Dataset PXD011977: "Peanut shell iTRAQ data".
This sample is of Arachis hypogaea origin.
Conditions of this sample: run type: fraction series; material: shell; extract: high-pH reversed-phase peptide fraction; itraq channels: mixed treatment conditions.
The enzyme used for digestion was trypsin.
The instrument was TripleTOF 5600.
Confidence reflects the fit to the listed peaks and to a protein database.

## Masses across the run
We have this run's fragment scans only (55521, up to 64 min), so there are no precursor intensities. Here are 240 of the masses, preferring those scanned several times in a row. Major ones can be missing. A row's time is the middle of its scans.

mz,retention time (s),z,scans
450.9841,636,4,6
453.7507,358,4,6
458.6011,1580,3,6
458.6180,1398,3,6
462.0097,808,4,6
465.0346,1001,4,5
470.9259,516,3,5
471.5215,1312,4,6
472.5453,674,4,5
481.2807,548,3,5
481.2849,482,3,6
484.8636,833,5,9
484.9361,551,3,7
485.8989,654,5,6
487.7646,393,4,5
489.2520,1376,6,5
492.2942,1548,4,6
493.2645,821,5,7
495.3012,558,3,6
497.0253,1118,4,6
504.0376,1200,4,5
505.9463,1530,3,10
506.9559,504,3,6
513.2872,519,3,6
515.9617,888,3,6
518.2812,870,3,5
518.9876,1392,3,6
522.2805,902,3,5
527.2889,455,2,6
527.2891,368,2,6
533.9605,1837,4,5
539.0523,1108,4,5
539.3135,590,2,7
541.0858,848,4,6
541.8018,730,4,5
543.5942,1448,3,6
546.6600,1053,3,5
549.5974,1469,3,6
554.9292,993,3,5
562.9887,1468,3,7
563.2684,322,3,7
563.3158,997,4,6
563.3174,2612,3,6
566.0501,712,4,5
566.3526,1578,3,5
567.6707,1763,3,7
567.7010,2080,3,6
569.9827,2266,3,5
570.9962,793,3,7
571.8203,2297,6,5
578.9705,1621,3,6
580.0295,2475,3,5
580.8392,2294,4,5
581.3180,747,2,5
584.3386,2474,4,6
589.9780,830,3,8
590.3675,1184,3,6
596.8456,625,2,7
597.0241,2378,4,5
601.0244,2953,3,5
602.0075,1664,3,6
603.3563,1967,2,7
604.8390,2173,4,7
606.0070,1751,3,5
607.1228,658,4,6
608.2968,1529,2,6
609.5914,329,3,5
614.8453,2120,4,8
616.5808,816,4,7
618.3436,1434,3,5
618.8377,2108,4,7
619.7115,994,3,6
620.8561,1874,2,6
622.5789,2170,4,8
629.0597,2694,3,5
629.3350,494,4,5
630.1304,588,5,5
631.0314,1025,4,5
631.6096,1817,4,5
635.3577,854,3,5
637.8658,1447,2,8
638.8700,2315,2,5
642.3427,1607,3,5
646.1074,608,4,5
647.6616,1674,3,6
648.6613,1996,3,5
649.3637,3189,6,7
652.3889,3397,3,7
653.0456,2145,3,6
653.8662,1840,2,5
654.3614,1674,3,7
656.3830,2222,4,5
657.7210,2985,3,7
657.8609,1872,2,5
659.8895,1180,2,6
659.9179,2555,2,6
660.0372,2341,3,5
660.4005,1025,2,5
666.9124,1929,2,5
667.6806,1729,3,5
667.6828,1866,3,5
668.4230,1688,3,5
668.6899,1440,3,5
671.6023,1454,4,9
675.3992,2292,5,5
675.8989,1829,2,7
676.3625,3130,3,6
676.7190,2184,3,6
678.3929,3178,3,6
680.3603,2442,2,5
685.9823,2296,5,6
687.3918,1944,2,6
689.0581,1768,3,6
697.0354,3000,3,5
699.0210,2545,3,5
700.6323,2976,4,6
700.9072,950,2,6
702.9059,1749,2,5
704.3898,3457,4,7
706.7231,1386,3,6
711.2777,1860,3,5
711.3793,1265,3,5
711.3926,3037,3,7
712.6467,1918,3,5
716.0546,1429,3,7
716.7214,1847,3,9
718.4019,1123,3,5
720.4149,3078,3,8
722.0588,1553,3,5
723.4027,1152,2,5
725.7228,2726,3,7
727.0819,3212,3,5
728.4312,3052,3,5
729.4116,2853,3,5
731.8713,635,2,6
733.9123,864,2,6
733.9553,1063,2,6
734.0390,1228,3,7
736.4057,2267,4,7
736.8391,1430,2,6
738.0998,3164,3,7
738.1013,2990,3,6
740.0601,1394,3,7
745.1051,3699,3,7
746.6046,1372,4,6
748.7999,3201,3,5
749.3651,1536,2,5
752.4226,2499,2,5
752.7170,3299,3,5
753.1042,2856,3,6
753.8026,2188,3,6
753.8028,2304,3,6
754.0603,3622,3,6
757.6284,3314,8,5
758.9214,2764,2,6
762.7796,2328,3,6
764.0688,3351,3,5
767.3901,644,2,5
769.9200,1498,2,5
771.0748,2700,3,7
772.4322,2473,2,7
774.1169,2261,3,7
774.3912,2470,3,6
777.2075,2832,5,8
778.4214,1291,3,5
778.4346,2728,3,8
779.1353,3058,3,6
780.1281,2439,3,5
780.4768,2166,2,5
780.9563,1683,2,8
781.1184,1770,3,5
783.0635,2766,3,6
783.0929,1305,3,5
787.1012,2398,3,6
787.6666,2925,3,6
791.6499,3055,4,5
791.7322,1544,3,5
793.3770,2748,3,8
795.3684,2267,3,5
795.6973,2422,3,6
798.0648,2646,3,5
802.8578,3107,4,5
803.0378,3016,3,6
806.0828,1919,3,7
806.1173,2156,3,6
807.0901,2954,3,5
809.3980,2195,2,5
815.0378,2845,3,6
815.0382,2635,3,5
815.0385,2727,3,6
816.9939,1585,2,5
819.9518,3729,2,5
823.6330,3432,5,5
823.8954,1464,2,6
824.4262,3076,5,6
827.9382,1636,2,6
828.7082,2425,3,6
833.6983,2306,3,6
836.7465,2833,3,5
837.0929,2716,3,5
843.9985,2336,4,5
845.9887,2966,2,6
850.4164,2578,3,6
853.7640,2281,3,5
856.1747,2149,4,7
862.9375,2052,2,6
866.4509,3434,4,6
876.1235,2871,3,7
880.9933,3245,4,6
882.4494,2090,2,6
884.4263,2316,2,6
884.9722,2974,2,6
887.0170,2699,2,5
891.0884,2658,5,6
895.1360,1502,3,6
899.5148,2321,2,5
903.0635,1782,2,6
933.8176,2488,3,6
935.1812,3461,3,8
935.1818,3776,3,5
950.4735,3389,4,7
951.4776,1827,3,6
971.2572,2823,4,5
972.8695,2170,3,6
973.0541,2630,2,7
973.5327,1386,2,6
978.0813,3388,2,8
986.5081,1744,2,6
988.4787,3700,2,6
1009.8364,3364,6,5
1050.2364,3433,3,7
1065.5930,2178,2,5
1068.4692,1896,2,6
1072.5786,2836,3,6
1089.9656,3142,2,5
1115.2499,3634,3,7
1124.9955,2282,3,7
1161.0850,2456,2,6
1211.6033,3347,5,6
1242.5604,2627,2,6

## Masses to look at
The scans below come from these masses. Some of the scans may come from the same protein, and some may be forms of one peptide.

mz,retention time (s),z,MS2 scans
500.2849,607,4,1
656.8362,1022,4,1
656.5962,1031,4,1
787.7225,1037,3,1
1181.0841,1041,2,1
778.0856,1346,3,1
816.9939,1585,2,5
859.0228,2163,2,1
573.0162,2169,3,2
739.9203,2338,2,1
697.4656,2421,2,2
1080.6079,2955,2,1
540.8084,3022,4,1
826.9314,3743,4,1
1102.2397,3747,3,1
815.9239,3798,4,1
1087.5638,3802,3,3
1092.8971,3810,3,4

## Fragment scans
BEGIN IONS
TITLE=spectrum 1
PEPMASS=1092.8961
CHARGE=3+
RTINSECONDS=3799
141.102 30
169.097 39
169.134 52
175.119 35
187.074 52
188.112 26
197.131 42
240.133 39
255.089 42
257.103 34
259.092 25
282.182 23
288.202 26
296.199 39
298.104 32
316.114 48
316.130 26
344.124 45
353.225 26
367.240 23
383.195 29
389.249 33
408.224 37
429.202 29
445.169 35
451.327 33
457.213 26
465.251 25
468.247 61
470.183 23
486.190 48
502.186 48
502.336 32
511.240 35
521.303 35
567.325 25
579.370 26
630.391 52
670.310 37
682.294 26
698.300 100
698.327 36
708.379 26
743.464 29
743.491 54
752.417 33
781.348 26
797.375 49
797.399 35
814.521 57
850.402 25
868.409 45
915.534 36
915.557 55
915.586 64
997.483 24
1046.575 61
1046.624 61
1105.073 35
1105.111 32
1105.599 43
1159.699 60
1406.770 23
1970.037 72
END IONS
Peptide call: (ac)-AGEEGP(ox)VVAAEPAAPAIGEPMDIMTALQLTLR
Confidence: fairly confident, 90%
Peaks accounted for: 175.12: y1, 288.20: y2, 389.25: y3, 502.34: y4, 630.39: y5, 743.49: y6, 814.52: y7, 915.56: y8, 1159.70: y10, 1970.04: y18, 1105.07: y21++, 486.19: b5, 698.30: b7, 797.38: b8, 868.41: b9, 850.40: b9-H2O, 670.31: a7, 240.13: internal PAA, 282.18: internal PAI, 298.10: internal GEE-H2O, 316.11: internal GEE, 408.22: internal PAAPA, 457.21: internal PMDI, 468.25: internal PAIGE

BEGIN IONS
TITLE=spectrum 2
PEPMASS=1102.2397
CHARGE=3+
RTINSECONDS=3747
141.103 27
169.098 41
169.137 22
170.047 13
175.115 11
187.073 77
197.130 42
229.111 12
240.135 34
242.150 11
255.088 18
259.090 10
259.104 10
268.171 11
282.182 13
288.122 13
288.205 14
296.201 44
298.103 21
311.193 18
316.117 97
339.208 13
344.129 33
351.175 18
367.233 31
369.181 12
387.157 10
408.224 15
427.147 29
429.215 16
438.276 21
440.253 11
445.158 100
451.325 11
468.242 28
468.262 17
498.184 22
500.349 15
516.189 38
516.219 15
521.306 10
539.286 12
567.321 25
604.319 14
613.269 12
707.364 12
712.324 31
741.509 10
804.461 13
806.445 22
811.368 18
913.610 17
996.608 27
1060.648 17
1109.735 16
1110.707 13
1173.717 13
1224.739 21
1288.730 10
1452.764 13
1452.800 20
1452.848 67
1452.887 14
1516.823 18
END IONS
Peptide call: (ac)-SGEEAPVVAAEPAAPAIGEPMDIM(ox)TALQLVLR
Confidence: fairly confident, 90%
Peaks accounted for: 288.21: y2, 500.35: y4, 741.51: y6, 1173.72: y10, 1288.73: y11, 1516.82: y13, 187.07: b2, 316.12: b3, 445.16: b4, 516.19: b5, 712.32: b7, 811.37: b8, 1224.74: y11-CH4SO, 298.10: b3-H2O, 427.15: b4-H2O, 498.18: b5-H2O, 288.12: a3, 240.14: internal PAA, 242.15: internal VAA, 282.18: internal PAI, 296.20: internal PVV, 344.13: internal PMD, 369.18: internal AAEP, 408.22: internal PAAPA, 438.28: internal PVVAA

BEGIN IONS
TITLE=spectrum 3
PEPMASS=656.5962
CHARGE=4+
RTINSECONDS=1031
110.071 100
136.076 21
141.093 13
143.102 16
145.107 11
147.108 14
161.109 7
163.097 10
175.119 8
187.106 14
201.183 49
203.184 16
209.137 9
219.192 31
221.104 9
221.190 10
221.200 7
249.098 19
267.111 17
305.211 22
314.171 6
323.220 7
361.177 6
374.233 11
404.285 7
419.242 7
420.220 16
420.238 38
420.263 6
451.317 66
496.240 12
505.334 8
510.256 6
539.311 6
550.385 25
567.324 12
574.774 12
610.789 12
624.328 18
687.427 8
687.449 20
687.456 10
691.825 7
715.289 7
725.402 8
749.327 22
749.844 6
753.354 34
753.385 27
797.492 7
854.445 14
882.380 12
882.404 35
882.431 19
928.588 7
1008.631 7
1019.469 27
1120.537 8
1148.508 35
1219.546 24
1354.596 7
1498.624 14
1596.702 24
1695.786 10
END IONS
Peptide call: (itraq8)-DFGEEHEAYN(deam)VVLQHVK(itraq8)
Confidence: fairly confident, 95%
Peaks accounted for: 451.32: y1, 550.39: y2, 687.45: y3, 928.59: y5, 420.24: b1, 624.33: b3, 753.39: b4, 882.40: b5, 1019.47: b6, 1148.51: b7, 1219.55: b8, 691.83: b9++, 749.33: b10++, 1596.70: b11, 1695.79: b12, 797.49: y4-H2O, 539.31: a2, 314.17: internal N(deam)VV, 110.07: Imm-H, 136.08: Imm-Y, 305.21: whole tag

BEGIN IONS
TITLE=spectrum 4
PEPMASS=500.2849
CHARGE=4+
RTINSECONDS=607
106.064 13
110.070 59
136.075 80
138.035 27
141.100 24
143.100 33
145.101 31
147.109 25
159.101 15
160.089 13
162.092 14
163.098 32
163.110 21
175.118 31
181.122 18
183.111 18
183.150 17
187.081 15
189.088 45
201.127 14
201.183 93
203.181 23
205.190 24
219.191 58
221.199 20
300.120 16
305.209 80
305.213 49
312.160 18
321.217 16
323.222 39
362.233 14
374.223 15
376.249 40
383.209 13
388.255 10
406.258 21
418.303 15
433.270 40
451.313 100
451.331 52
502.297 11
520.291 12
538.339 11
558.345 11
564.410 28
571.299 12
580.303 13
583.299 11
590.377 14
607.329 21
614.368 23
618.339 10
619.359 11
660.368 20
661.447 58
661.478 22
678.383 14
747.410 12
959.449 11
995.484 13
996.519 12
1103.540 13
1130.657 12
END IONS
Peptide call: (itraq8)-QSSASTEVTAAPLK(itraq8)
Confidence: fairly confident, 90%
Peaks accounted for: 451.31: y1, 661.45: y3, 433.27: b1, 520.29: b2, 607.33: b3, 995.48: b7, 502.30: b2-H2O, 660.37: b4-H2O, 305.21: whole tag

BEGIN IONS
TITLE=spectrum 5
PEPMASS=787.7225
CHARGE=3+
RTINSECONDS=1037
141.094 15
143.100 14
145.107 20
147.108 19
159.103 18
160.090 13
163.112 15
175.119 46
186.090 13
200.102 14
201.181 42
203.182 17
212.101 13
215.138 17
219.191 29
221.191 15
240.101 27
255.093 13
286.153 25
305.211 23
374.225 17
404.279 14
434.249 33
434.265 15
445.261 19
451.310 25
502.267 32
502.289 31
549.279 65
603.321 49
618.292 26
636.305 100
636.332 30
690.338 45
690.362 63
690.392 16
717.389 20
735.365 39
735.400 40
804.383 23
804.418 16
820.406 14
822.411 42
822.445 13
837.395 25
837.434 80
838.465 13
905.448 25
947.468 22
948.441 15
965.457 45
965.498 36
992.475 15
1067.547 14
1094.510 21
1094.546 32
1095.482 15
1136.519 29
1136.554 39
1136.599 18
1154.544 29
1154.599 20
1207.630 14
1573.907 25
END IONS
Peptide call: (itraq8)-EDSVSTSGSLEQFSTGAAQR
Confidence: confident, 99%
Peaks accounted for: 175.12: y1, 502.27: y5, 603.32: y6, 690.36: y7, 837.43: y8, 965.50: y9, 1094.51: y10, 1207.63: y11, 434.25: b1, 549.28: b2, 636.31: b3, 822.41: b5, 1154.54: b9, 286.15: y2-NH3, 820.41: y8-NH3, 947.47: y9-H2O, 948.44: y9-NH3, 618.29: b3-H2O, 804.42: b5-H2O, 905.45: b6-H2O, 992.48: b7-H2O, 1136.55: b9-H2O, 200.10: internal AQ, 305.21: whole tag

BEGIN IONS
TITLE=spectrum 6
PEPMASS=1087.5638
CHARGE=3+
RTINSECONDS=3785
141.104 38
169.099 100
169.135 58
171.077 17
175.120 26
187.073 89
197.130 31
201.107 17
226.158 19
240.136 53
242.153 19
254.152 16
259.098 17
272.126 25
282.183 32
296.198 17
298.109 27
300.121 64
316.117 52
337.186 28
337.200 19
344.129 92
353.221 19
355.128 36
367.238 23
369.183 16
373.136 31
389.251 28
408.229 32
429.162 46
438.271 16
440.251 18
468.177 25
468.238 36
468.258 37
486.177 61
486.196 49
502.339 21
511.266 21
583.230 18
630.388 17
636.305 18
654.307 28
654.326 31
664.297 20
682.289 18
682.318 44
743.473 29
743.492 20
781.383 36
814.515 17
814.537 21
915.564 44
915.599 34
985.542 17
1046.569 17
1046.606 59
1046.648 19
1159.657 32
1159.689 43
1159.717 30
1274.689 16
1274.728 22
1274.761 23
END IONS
Against scan 1, this peptide measures about 16.00 Da lighter. The peaks in common include that scan's y1, y3, y4, y5, y6, y7, y8 and y10. Moved by the same mass: that scan's b8 to 781.38.
Peptide call: (ac)-AGEEGPVVAAEPAAPAIGEPMDIMTALQLTLR
Confidence: confident, 99%
Peaks accounted for: 175.12: y1, 389.25: y3, 502.34: y4, 630.39: y5, 743.47: y6, 814.52: y7, 915.56: y8, 1046.61: y9, 1159.69: y10, 1274.73: y11, 985.54: y18++, 171.08: b2, 300.12: b3, 429.16: b4, 486.18: b5, 583.23: b6, 781.38: b8, 468.18: b5-H2O, 664.30: b7-H2O, 272.13: a3, 240.14: internal PAA, 254.15: internal GPV, 282.18: internal PAI, 296.20: internal PVV, 316.12: internal GEE, 337.19: internal PAAP, 344.13: internal PMD, 353.22: internal GPVV, 373.14: internal GEEG, 438.27: internal PVVAA

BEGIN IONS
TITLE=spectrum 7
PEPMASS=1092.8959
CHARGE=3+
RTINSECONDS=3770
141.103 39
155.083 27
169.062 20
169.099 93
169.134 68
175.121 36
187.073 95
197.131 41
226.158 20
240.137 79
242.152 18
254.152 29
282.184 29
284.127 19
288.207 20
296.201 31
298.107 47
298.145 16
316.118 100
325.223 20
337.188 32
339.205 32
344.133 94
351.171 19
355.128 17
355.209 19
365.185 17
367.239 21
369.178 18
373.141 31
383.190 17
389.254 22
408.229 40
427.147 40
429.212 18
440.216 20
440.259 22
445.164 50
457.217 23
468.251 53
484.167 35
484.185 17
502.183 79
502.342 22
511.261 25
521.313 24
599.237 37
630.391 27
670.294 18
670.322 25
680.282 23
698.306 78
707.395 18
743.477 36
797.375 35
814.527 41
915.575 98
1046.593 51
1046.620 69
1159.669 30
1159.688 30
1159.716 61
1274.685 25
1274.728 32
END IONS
The same precursor as scan 1 and at about the same time. Recurring here: scan 1's y2, y3, y4, y5, y6, y7, y8 and y10.
Peptide call: (ac)-AGEEGP(ox)VVAAEPAAPAIGEPMDIMTALQLTLR
Confidence: fairly confident, 85%
Close rivals: none of these, doubtful, 15%
Peaks accounted for: 175.12: y1, 288.21: y2, 389.25: y3, 502.34: y4, 630.39: y5, 743.48: y6, 814.53: y7, 915.58: y8, 1046.59: y9, 1159.69: y10, 1274.73: y11, 599.24: b6, 698.31: b7, 797.38: b8, 680.28: b7-H2O, 240.14: internal PAA, 242.15: internal VAA, 282.18: internal PAI, 284.13: internal GEP, 298.11: internal GEE-H2O, 298.15: internal AEP, 316.12: internal GEE, 337.19: internal PAAP, 339.21: internal PAIG, 344.13: internal PMD, 369.18: internal AAEP, 373.14: internal GEEG, 408.23: internal PAAPA, 457.22: internal PMDI, 468.25: internal PAIGE, 521.31: internal PAAPAI

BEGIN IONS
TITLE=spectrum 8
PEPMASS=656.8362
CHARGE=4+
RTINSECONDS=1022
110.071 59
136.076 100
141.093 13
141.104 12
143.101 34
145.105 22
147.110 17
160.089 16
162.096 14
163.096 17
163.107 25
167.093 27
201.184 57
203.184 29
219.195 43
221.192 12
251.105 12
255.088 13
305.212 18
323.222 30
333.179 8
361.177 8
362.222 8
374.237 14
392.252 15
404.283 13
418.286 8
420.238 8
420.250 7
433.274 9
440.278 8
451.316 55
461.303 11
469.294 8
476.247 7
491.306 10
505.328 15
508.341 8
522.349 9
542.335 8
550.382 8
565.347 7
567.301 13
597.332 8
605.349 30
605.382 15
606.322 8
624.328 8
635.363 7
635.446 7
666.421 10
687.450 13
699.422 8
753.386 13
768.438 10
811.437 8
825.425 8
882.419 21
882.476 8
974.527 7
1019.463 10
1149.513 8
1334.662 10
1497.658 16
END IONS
Peptide call: (itraq8)-DFGEEHEAYN(deam)VVLQHVK(itraq8) selected as M+1
Confidence: tentative, 55%
Close rivals: (itraq8)-DFGEEHEAYN(deam)VVLQ(deam)HVK(itraq8), doubtful, 25%; none of these, doubtful, 20%
Deamidation and a 13C precursor both add about 1 Da.
Peaks accounted for (top candidate): 451.32: y1, 550.38: y2, 687.45: y3, 420.24: b1, 567.30: b2, 624.33: b3, 753.39: b4, 882.42: b5, 1019.46: b6, 1497.66: b10, 606.32: b3-H2O, 392.25: a1, 110.07: Imm-H, 136.08: Imm-Y, 305.21: whole tag

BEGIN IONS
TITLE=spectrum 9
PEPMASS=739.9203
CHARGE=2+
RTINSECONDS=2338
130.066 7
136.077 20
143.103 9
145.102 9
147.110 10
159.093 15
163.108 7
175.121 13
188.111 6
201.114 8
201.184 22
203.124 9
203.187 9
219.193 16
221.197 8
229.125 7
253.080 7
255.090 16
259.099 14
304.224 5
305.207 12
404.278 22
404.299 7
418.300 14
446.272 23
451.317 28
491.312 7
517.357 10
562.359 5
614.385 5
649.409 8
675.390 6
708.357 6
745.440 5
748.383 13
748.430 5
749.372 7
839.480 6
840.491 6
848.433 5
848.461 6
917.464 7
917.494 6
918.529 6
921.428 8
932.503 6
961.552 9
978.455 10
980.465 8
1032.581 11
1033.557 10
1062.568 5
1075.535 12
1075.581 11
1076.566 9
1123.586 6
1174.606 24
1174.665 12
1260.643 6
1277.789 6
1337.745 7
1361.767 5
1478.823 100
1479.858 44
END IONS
Peptide call: (itraq8)-VSAWVADISAR
Confidence: confident, 99%
Peaks accounted for: 175.12: y1, 446.27: y4, 917.49: y8, 1075.54: y10, 404.28: b1, 491.31: b2, 562.36: b3, 748.43: b4, 918.53: b6, 1033.56: b7, 229.13: y2-NH3, 1478.82: p, 159.09: Imm-W

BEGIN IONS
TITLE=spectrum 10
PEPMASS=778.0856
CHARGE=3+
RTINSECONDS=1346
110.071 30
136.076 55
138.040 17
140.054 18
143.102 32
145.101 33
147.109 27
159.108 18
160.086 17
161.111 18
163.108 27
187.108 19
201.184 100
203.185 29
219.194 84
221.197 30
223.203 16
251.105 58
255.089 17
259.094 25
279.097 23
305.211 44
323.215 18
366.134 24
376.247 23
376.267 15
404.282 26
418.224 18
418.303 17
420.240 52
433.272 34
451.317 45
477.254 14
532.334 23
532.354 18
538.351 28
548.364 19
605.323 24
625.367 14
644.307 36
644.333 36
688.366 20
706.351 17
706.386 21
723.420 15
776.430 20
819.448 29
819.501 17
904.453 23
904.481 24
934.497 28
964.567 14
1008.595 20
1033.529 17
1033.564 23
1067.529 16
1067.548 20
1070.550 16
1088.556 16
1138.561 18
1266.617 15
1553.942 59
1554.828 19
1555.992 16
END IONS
Peptide call: none found

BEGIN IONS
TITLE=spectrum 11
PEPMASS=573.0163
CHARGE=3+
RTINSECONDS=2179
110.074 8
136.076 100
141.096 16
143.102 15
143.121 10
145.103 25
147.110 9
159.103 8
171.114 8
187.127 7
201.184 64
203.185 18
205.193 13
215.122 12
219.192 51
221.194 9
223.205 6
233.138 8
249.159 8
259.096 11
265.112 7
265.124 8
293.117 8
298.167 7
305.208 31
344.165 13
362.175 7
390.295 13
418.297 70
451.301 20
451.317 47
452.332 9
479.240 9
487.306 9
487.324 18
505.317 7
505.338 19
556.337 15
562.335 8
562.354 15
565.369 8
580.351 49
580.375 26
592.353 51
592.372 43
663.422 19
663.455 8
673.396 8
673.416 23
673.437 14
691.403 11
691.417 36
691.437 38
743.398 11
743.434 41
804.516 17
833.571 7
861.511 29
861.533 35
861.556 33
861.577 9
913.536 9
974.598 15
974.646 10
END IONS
Peptide call: (itraq8)-LSSVLGIYEK(itraq8)
Confidence: confident, 99%
Peaks accounted for: 451.32: y1, 580.35: y2, 743.43: y3, 913.54: y5, 418.30: b1, 505.34: b2, 592.35: b3, 691.44: b4, 804.52: b5, 861.53: b6, 562.35: y2-H2O, 487.32: b2-H2O, 673.42: b4-H2O, 390.30: a1, 171.11: internal LG, 136.08: Imm-Y

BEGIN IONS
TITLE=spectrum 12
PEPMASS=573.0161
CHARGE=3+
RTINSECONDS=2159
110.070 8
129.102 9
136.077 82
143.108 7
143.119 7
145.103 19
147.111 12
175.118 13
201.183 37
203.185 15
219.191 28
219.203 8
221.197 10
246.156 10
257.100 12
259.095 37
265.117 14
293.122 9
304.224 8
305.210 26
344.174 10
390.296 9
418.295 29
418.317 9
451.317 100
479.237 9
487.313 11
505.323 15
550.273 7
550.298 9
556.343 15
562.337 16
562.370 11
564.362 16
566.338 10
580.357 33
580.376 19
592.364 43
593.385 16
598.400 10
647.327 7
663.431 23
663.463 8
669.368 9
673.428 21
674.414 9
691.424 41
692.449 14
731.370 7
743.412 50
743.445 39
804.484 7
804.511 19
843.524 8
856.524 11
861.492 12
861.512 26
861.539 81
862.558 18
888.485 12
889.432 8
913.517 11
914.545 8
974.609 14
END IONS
The same precursor as scan 11 and at about the same time. Recurring here: that scan's b1, b3, b4, b5, b6, y1, y2 and y5.
Peptide call: (itraq8)-LSSVLGIYEK(itraq8)
Confidence: confident, 99%
Peaks accounted for: 451.32: y1, 580.36: y2, 743.41: y3, 856.52: y4, 913.52: y5, 418.30: b1, 505.32: b2, 592.36: b3, 691.42: b4, 804.51: b5, 861.54: b6, 974.61: b7, 562.34: y2-H2O, 487.31: b2-H2O, 673.43: b4-H2O, 843.52: b6-H2O, 390.30: a1, 564.36: a3, 663.43: a4, 136.08: Imm-Y, 305.21: whole tag

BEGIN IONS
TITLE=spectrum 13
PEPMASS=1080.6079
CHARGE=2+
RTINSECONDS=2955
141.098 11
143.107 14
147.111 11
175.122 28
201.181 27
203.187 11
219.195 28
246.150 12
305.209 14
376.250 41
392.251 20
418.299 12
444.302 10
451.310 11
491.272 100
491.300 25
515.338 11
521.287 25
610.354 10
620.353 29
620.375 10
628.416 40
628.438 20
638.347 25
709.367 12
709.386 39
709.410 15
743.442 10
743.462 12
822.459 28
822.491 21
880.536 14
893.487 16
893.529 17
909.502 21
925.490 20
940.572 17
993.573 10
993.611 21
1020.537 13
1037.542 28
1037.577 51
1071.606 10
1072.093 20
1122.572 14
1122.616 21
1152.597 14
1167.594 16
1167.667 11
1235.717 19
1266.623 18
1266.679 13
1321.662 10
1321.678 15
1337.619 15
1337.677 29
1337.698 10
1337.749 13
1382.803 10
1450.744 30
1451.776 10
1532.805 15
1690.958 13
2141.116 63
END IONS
Peptide call: (itraq8)-SEVSAFLEIHDIAGLVR
Confidence: confident, 99%
Peaks accounted for: 175.12: y1, 515.34: y5, 628.42: y6, 743.44: y7, 993.57: y9, 1122.62: y10, 1235.72: y11, 1382.80: y12, 392.25: b1, 521.29: b2, 620.35: b3, 925.49: b6, 709.39: b10++, 1532.81: b11, 1071.61: p-H2O++, 1072.09: p-NH3++

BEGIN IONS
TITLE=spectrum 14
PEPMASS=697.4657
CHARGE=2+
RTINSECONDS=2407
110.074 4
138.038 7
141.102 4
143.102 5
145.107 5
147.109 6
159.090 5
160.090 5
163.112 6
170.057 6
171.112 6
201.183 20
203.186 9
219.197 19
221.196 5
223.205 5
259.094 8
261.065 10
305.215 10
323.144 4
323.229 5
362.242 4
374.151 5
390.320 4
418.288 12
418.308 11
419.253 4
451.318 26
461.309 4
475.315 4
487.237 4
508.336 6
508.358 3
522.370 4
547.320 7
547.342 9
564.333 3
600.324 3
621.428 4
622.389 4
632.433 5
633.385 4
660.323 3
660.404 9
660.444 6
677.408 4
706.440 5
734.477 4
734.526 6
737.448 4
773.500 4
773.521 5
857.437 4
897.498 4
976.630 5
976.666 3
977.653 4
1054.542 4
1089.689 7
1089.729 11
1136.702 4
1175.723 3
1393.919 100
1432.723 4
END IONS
Peptide call: (itraq8)-IEILLGK(itraq8)
Confidence: doubtful, 25%
Close rivals: (itraq8)-LEILIGK(itraq8), doubtful, 25%; (itraq8)-LEILLGK(itraq8), doubtful, 25%; (itraq8)-LIELLGK(itraq8), doubtful, 10%
Peaks accounted for (top candidate): 451.32: y1, 508.34: y2, 621.43: y3, 976.63: y6, 418.29: b1, 547.34: b2, 773.50: b4, 632.43: a3, 1393.92: p

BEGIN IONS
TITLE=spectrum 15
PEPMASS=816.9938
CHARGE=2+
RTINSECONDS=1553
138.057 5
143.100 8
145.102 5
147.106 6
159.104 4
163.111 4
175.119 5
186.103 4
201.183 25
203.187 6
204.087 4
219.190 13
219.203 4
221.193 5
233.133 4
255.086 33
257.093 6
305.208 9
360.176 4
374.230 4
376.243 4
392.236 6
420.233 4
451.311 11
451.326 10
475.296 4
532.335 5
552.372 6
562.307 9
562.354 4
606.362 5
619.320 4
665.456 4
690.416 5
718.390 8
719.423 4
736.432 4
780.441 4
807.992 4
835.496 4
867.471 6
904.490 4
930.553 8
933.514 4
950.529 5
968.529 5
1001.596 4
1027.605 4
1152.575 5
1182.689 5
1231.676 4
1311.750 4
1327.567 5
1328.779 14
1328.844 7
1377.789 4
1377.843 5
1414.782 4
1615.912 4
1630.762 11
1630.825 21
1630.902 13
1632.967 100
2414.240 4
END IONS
Peptide call: (itraq8)-STLFNTLTK(itraq8)
Confidence: fairly confident, 90%
Peaks accounted for: 451.31: y1, 552.37: y2, 665.46: y3, 1027.61: y6, 867.47: b5, 968.53: b6, 1182.69: b8, 950.53: b6-H2O, 807.99: p-H2O++, 1632.97: p

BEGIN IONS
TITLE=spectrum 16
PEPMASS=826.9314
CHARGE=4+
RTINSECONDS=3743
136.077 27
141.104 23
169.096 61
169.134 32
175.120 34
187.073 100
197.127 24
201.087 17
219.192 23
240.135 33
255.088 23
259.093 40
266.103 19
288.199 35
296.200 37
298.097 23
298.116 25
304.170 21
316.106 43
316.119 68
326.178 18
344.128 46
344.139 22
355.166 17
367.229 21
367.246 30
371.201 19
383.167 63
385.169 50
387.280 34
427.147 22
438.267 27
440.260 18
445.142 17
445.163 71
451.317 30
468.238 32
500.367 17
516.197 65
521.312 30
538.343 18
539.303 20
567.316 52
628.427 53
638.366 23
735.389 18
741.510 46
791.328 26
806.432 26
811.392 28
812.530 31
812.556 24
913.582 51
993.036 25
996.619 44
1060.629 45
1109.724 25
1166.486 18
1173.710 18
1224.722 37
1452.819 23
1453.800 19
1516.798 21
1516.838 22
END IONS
The same neutral mass as scan 2, at another charge and at about the same time. Recurring here: scan 2's b2, b3, b4, b5, y2, y6, y10 and y13.
Peptide call: (ac)-SGEEAPVVAAEPAAPAIGEPMDIM(ox)TALQLVLR
Confidence: fairly confident, 90%
Peaks accounted for: 175.12: y1, 288.20: y2, 387.28: y3, 500.37: y4, 628.43: y5, 741.51: y6, 812.53: y7, 913.58: y8, 1060.63: y9, 1173.71: y10, 1516.84: y13, 187.07: b2, 316.12: b3, 445.16: b4, 516.20: b5, 811.39: b8, 427.15: b4-H2O, 240.14: internal PAA, 296.20: internal PVV, 344.13: internal PMD, 521.31: internal PAAPAI, 567.32: internal PVVAAE

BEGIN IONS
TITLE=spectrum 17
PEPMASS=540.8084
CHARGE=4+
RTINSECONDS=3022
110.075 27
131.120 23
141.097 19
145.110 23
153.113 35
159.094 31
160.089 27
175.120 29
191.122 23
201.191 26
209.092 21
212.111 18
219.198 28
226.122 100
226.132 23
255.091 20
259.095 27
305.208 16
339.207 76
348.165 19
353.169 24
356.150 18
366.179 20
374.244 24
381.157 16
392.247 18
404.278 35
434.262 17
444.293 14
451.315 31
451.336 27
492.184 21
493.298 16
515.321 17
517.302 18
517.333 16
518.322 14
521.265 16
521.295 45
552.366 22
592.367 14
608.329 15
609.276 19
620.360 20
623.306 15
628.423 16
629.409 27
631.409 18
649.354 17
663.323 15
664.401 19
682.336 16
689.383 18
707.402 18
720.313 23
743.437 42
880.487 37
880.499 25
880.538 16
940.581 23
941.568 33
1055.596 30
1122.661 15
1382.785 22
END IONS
Same neutral mass as scan 13, in a different charge state. Shared peaks include scan 13's b1, b2, b3, y1, y6, y7 and y12.
Peptide call: (itraq8)-SEVSAFLEIHDIAGLVR
Confidence: confident, 99%
Peaks accounted for: 175.12: y1, 444.29: y4, 515.32: y5, 628.42: y6, 743.44: y7, 880.50: y8, 1382.79: y12, 392.25: b1, 521.30: b2, 620.36: b3, 689.38: b4-H2O, 493.30: a2, 592.37: a3

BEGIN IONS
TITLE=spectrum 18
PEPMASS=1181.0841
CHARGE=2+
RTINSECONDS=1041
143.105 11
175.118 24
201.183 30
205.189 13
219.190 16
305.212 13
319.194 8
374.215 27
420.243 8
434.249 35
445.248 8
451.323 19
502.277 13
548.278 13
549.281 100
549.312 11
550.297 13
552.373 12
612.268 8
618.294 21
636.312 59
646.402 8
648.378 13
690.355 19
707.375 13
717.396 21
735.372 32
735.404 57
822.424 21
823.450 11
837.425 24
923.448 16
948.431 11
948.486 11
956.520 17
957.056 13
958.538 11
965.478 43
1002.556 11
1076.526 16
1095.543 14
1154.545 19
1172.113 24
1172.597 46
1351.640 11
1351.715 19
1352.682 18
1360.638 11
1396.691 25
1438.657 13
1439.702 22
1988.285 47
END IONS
Same neutral mass as scan 5, in a different charge state and at about the same time. The peaks in common include that scan's b3, b5, b9, y1, y5, y7, y8 and y9.
Peptide call: (itraq8)-EDSVSTSGSLEQFSTGAAQR
Confidence: confident, 99%
Peaks accounted for: 175.12: y1, 374.22: y3, 445.25: y4, 502.28: y5, 690.36: y7, 837.43: y8, 965.48: y9, 1351.64: y13, 434.25: b1, 549.28: b2, 636.31: b3, 735.37: b4, 822.42: b5, 923.45: b6, 1154.55: b9, 1396.69: b11, 1076.53: y10-H2O, 618.29: b3-H2O, 305.21: whole tag

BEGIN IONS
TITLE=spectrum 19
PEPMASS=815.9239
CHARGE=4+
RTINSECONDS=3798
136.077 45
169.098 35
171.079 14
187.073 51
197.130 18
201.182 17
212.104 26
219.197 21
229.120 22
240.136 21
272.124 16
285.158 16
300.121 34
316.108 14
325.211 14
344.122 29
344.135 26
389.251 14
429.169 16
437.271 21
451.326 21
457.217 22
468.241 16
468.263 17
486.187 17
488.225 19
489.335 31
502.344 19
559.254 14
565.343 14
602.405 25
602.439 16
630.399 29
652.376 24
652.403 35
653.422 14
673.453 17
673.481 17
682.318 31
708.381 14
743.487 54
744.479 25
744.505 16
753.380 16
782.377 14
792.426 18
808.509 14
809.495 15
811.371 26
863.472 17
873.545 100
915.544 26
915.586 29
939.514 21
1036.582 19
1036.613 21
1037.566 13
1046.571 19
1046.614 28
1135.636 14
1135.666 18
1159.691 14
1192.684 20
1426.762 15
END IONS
Same neutral mass as scan 6, at another charge and at about the same time. The peaks in common include scan 6's b5, y3, y4, y5, y6, y8, y9 and y10.
Peptide call: (ac)-AGEEGPVVAAEPAAPAIGEPMDIMTALQLTLR
Confidence: fairly confident, 90%
Peaks accounted for: 389.25: y3, 502.34: y4, 630.40: y5, 743.49: y6, 915.54: y8, 1046.61: y9, 1159.69: y10, 171.08: b2, 300.12: b3, 429.17: b4, 486.19: b5, 682.32: b7, 272.12: a3

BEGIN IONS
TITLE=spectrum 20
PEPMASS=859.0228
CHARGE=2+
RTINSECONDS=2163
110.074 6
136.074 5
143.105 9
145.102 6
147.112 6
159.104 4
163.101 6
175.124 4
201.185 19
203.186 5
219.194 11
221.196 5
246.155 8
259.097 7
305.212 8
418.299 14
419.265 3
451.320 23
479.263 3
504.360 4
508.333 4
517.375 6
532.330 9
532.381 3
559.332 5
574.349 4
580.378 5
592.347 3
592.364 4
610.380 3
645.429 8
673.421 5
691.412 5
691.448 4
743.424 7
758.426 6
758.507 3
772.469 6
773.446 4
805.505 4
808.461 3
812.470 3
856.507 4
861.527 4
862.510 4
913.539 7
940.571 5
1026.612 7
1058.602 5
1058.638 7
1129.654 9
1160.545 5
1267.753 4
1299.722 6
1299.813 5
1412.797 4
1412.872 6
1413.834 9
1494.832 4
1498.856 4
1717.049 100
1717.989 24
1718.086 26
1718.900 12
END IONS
The same neutral mass as scan 11, at another charge and at about the same time. Shared peaks include that scan's b1, b3, b6, y1, y3 and y5.
Peptide call: (itraq8)-LSSVLGIYEK(itraq8)
Confidence: confident, 99%
Peaks accounted for: 451.32: y1, 743.42: y3, 856.51: y4, 913.54: y5, 1026.61: y6, 1299.72: y9, 418.30: b1, 592.36: b3, 861.53: b6, 574.35: b3-H2O, 673.42: b4-H2O, 136.07: Imm-Y, 305.21: whole tag

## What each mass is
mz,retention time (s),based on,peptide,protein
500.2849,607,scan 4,(itraq8)-QSSASTEVTAAPLK(itraq8),Eukaryotic translation initiation factor 4G (A0A445CUT3)
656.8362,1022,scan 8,(itraq8)-DFGEEHEAYN(deam)VVLQHVK(itraq8) selected as M+1 (uncertain),"40S ribosomal protein S12 (A0A444XBV0), if the peptide is right"
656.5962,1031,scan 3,(itraq8)-DFGEEHEAYN(deam)VVLQHVK(itraq8),40S ribosomal protein S12 (A0A444XBV0)
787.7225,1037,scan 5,(itraq8)-EDSVSTSGSLEQFSTGAAQR,Eukaryotic translation initiation factor 4G (A0A445CUT3)
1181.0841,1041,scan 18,(itraq8)-EDSVSTSGSLEQFSTGAAQR,Eukaryotic translation initiation factor 4G (A0A445CUT3)
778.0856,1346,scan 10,not assigned,-
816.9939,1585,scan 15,(itraq8)-STLFNTLTK(itraq8),Obg-like ATPase 1 (A0A444ZDX5)
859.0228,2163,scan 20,(itraq8)-LSSVLGIYEK(itraq8),glutathione transferase (A0A445E631)
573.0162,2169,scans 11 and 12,(itraq8)-LSSVLGIYEK(itraq8),glutathione transferase (A0A445E631)
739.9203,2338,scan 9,(itraq8)-VSAWVADISAR,glutathione transferase (A0A445E631)
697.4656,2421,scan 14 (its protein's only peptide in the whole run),(itraq8)-IEILLGK(itraq8) (only a guess),"non-specific serine/threonine protein kinase (A0A444ZQV8), if the peptide is right (rests on one peptide)"
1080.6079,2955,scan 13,(itraq8)-SEVSAFLEIHDIAGLVR,Obg-like ATPase 1 (A0A444ZDX5)
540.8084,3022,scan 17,(itraq8)-SEVSAFLEIHDIAGLVR,Obg-like ATPase 1 (A0A444ZDX5)
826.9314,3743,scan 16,(ac)-SGEEAPVVAAEPAAPAIGEPMDIM(ox)TALQLVLR,40S ribosomal protein S12 (A0A444XBV0)
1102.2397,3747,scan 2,(ac)-SGEEAPVVAAEPAAPAIGEPMDIM(ox)TALQLVLR,40S ribosomal protein S12 (A0A444XBV0)
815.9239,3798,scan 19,(ac)-AGEEGPVVAAEPAAPAIGEPMDIMTALQLTLR,a variant or close relative of 40S ribosomal protein S12 (A0A444XBV0)
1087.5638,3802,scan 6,(ac)-AGEEGPVVAAEPAAPAIGEPMDIMTALQLTLR,a variant or close relative of 40S ribosomal protein S12 (A0A444XBV0)
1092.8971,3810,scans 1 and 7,(ac)-AGEEGP(ox)VVAAEPAAPAIGEPMDIMTALQLTLR,a variant or close relative of 40S ribosomal protein S12 (A0A444XBV0)

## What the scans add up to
- Scans 1, 2, 3, 6, 7, 16 and 19: 3 peptides of 40S ribosomal protein S12 (Ahy_B09g094638, A0A444XBV0) or of its close relatives. Scan 8 may belong here too.
- Scans 4, 5 and 18: 2 peptides of Eukaryotic translation initiation factor 4G (Ahy_A06g029973, A0A445CUT3). These scans cover residues 593-606 and 920-939 of its 1796 residues.
- Scans 9, 11, 12 and 20: 2 peptides of glutathione transferase (Ahy_A02g005074, A0A445E631). These scans cover residues 142-151 and 459-469 of its 481 residues.
- Scans 13, 15 and 17: 2 peptides of Obg-like ATPase 1 (Ahy_B04g069871, A0A444ZDX5). These scans cover residues 38-46 and 84-100 of its 394 residues.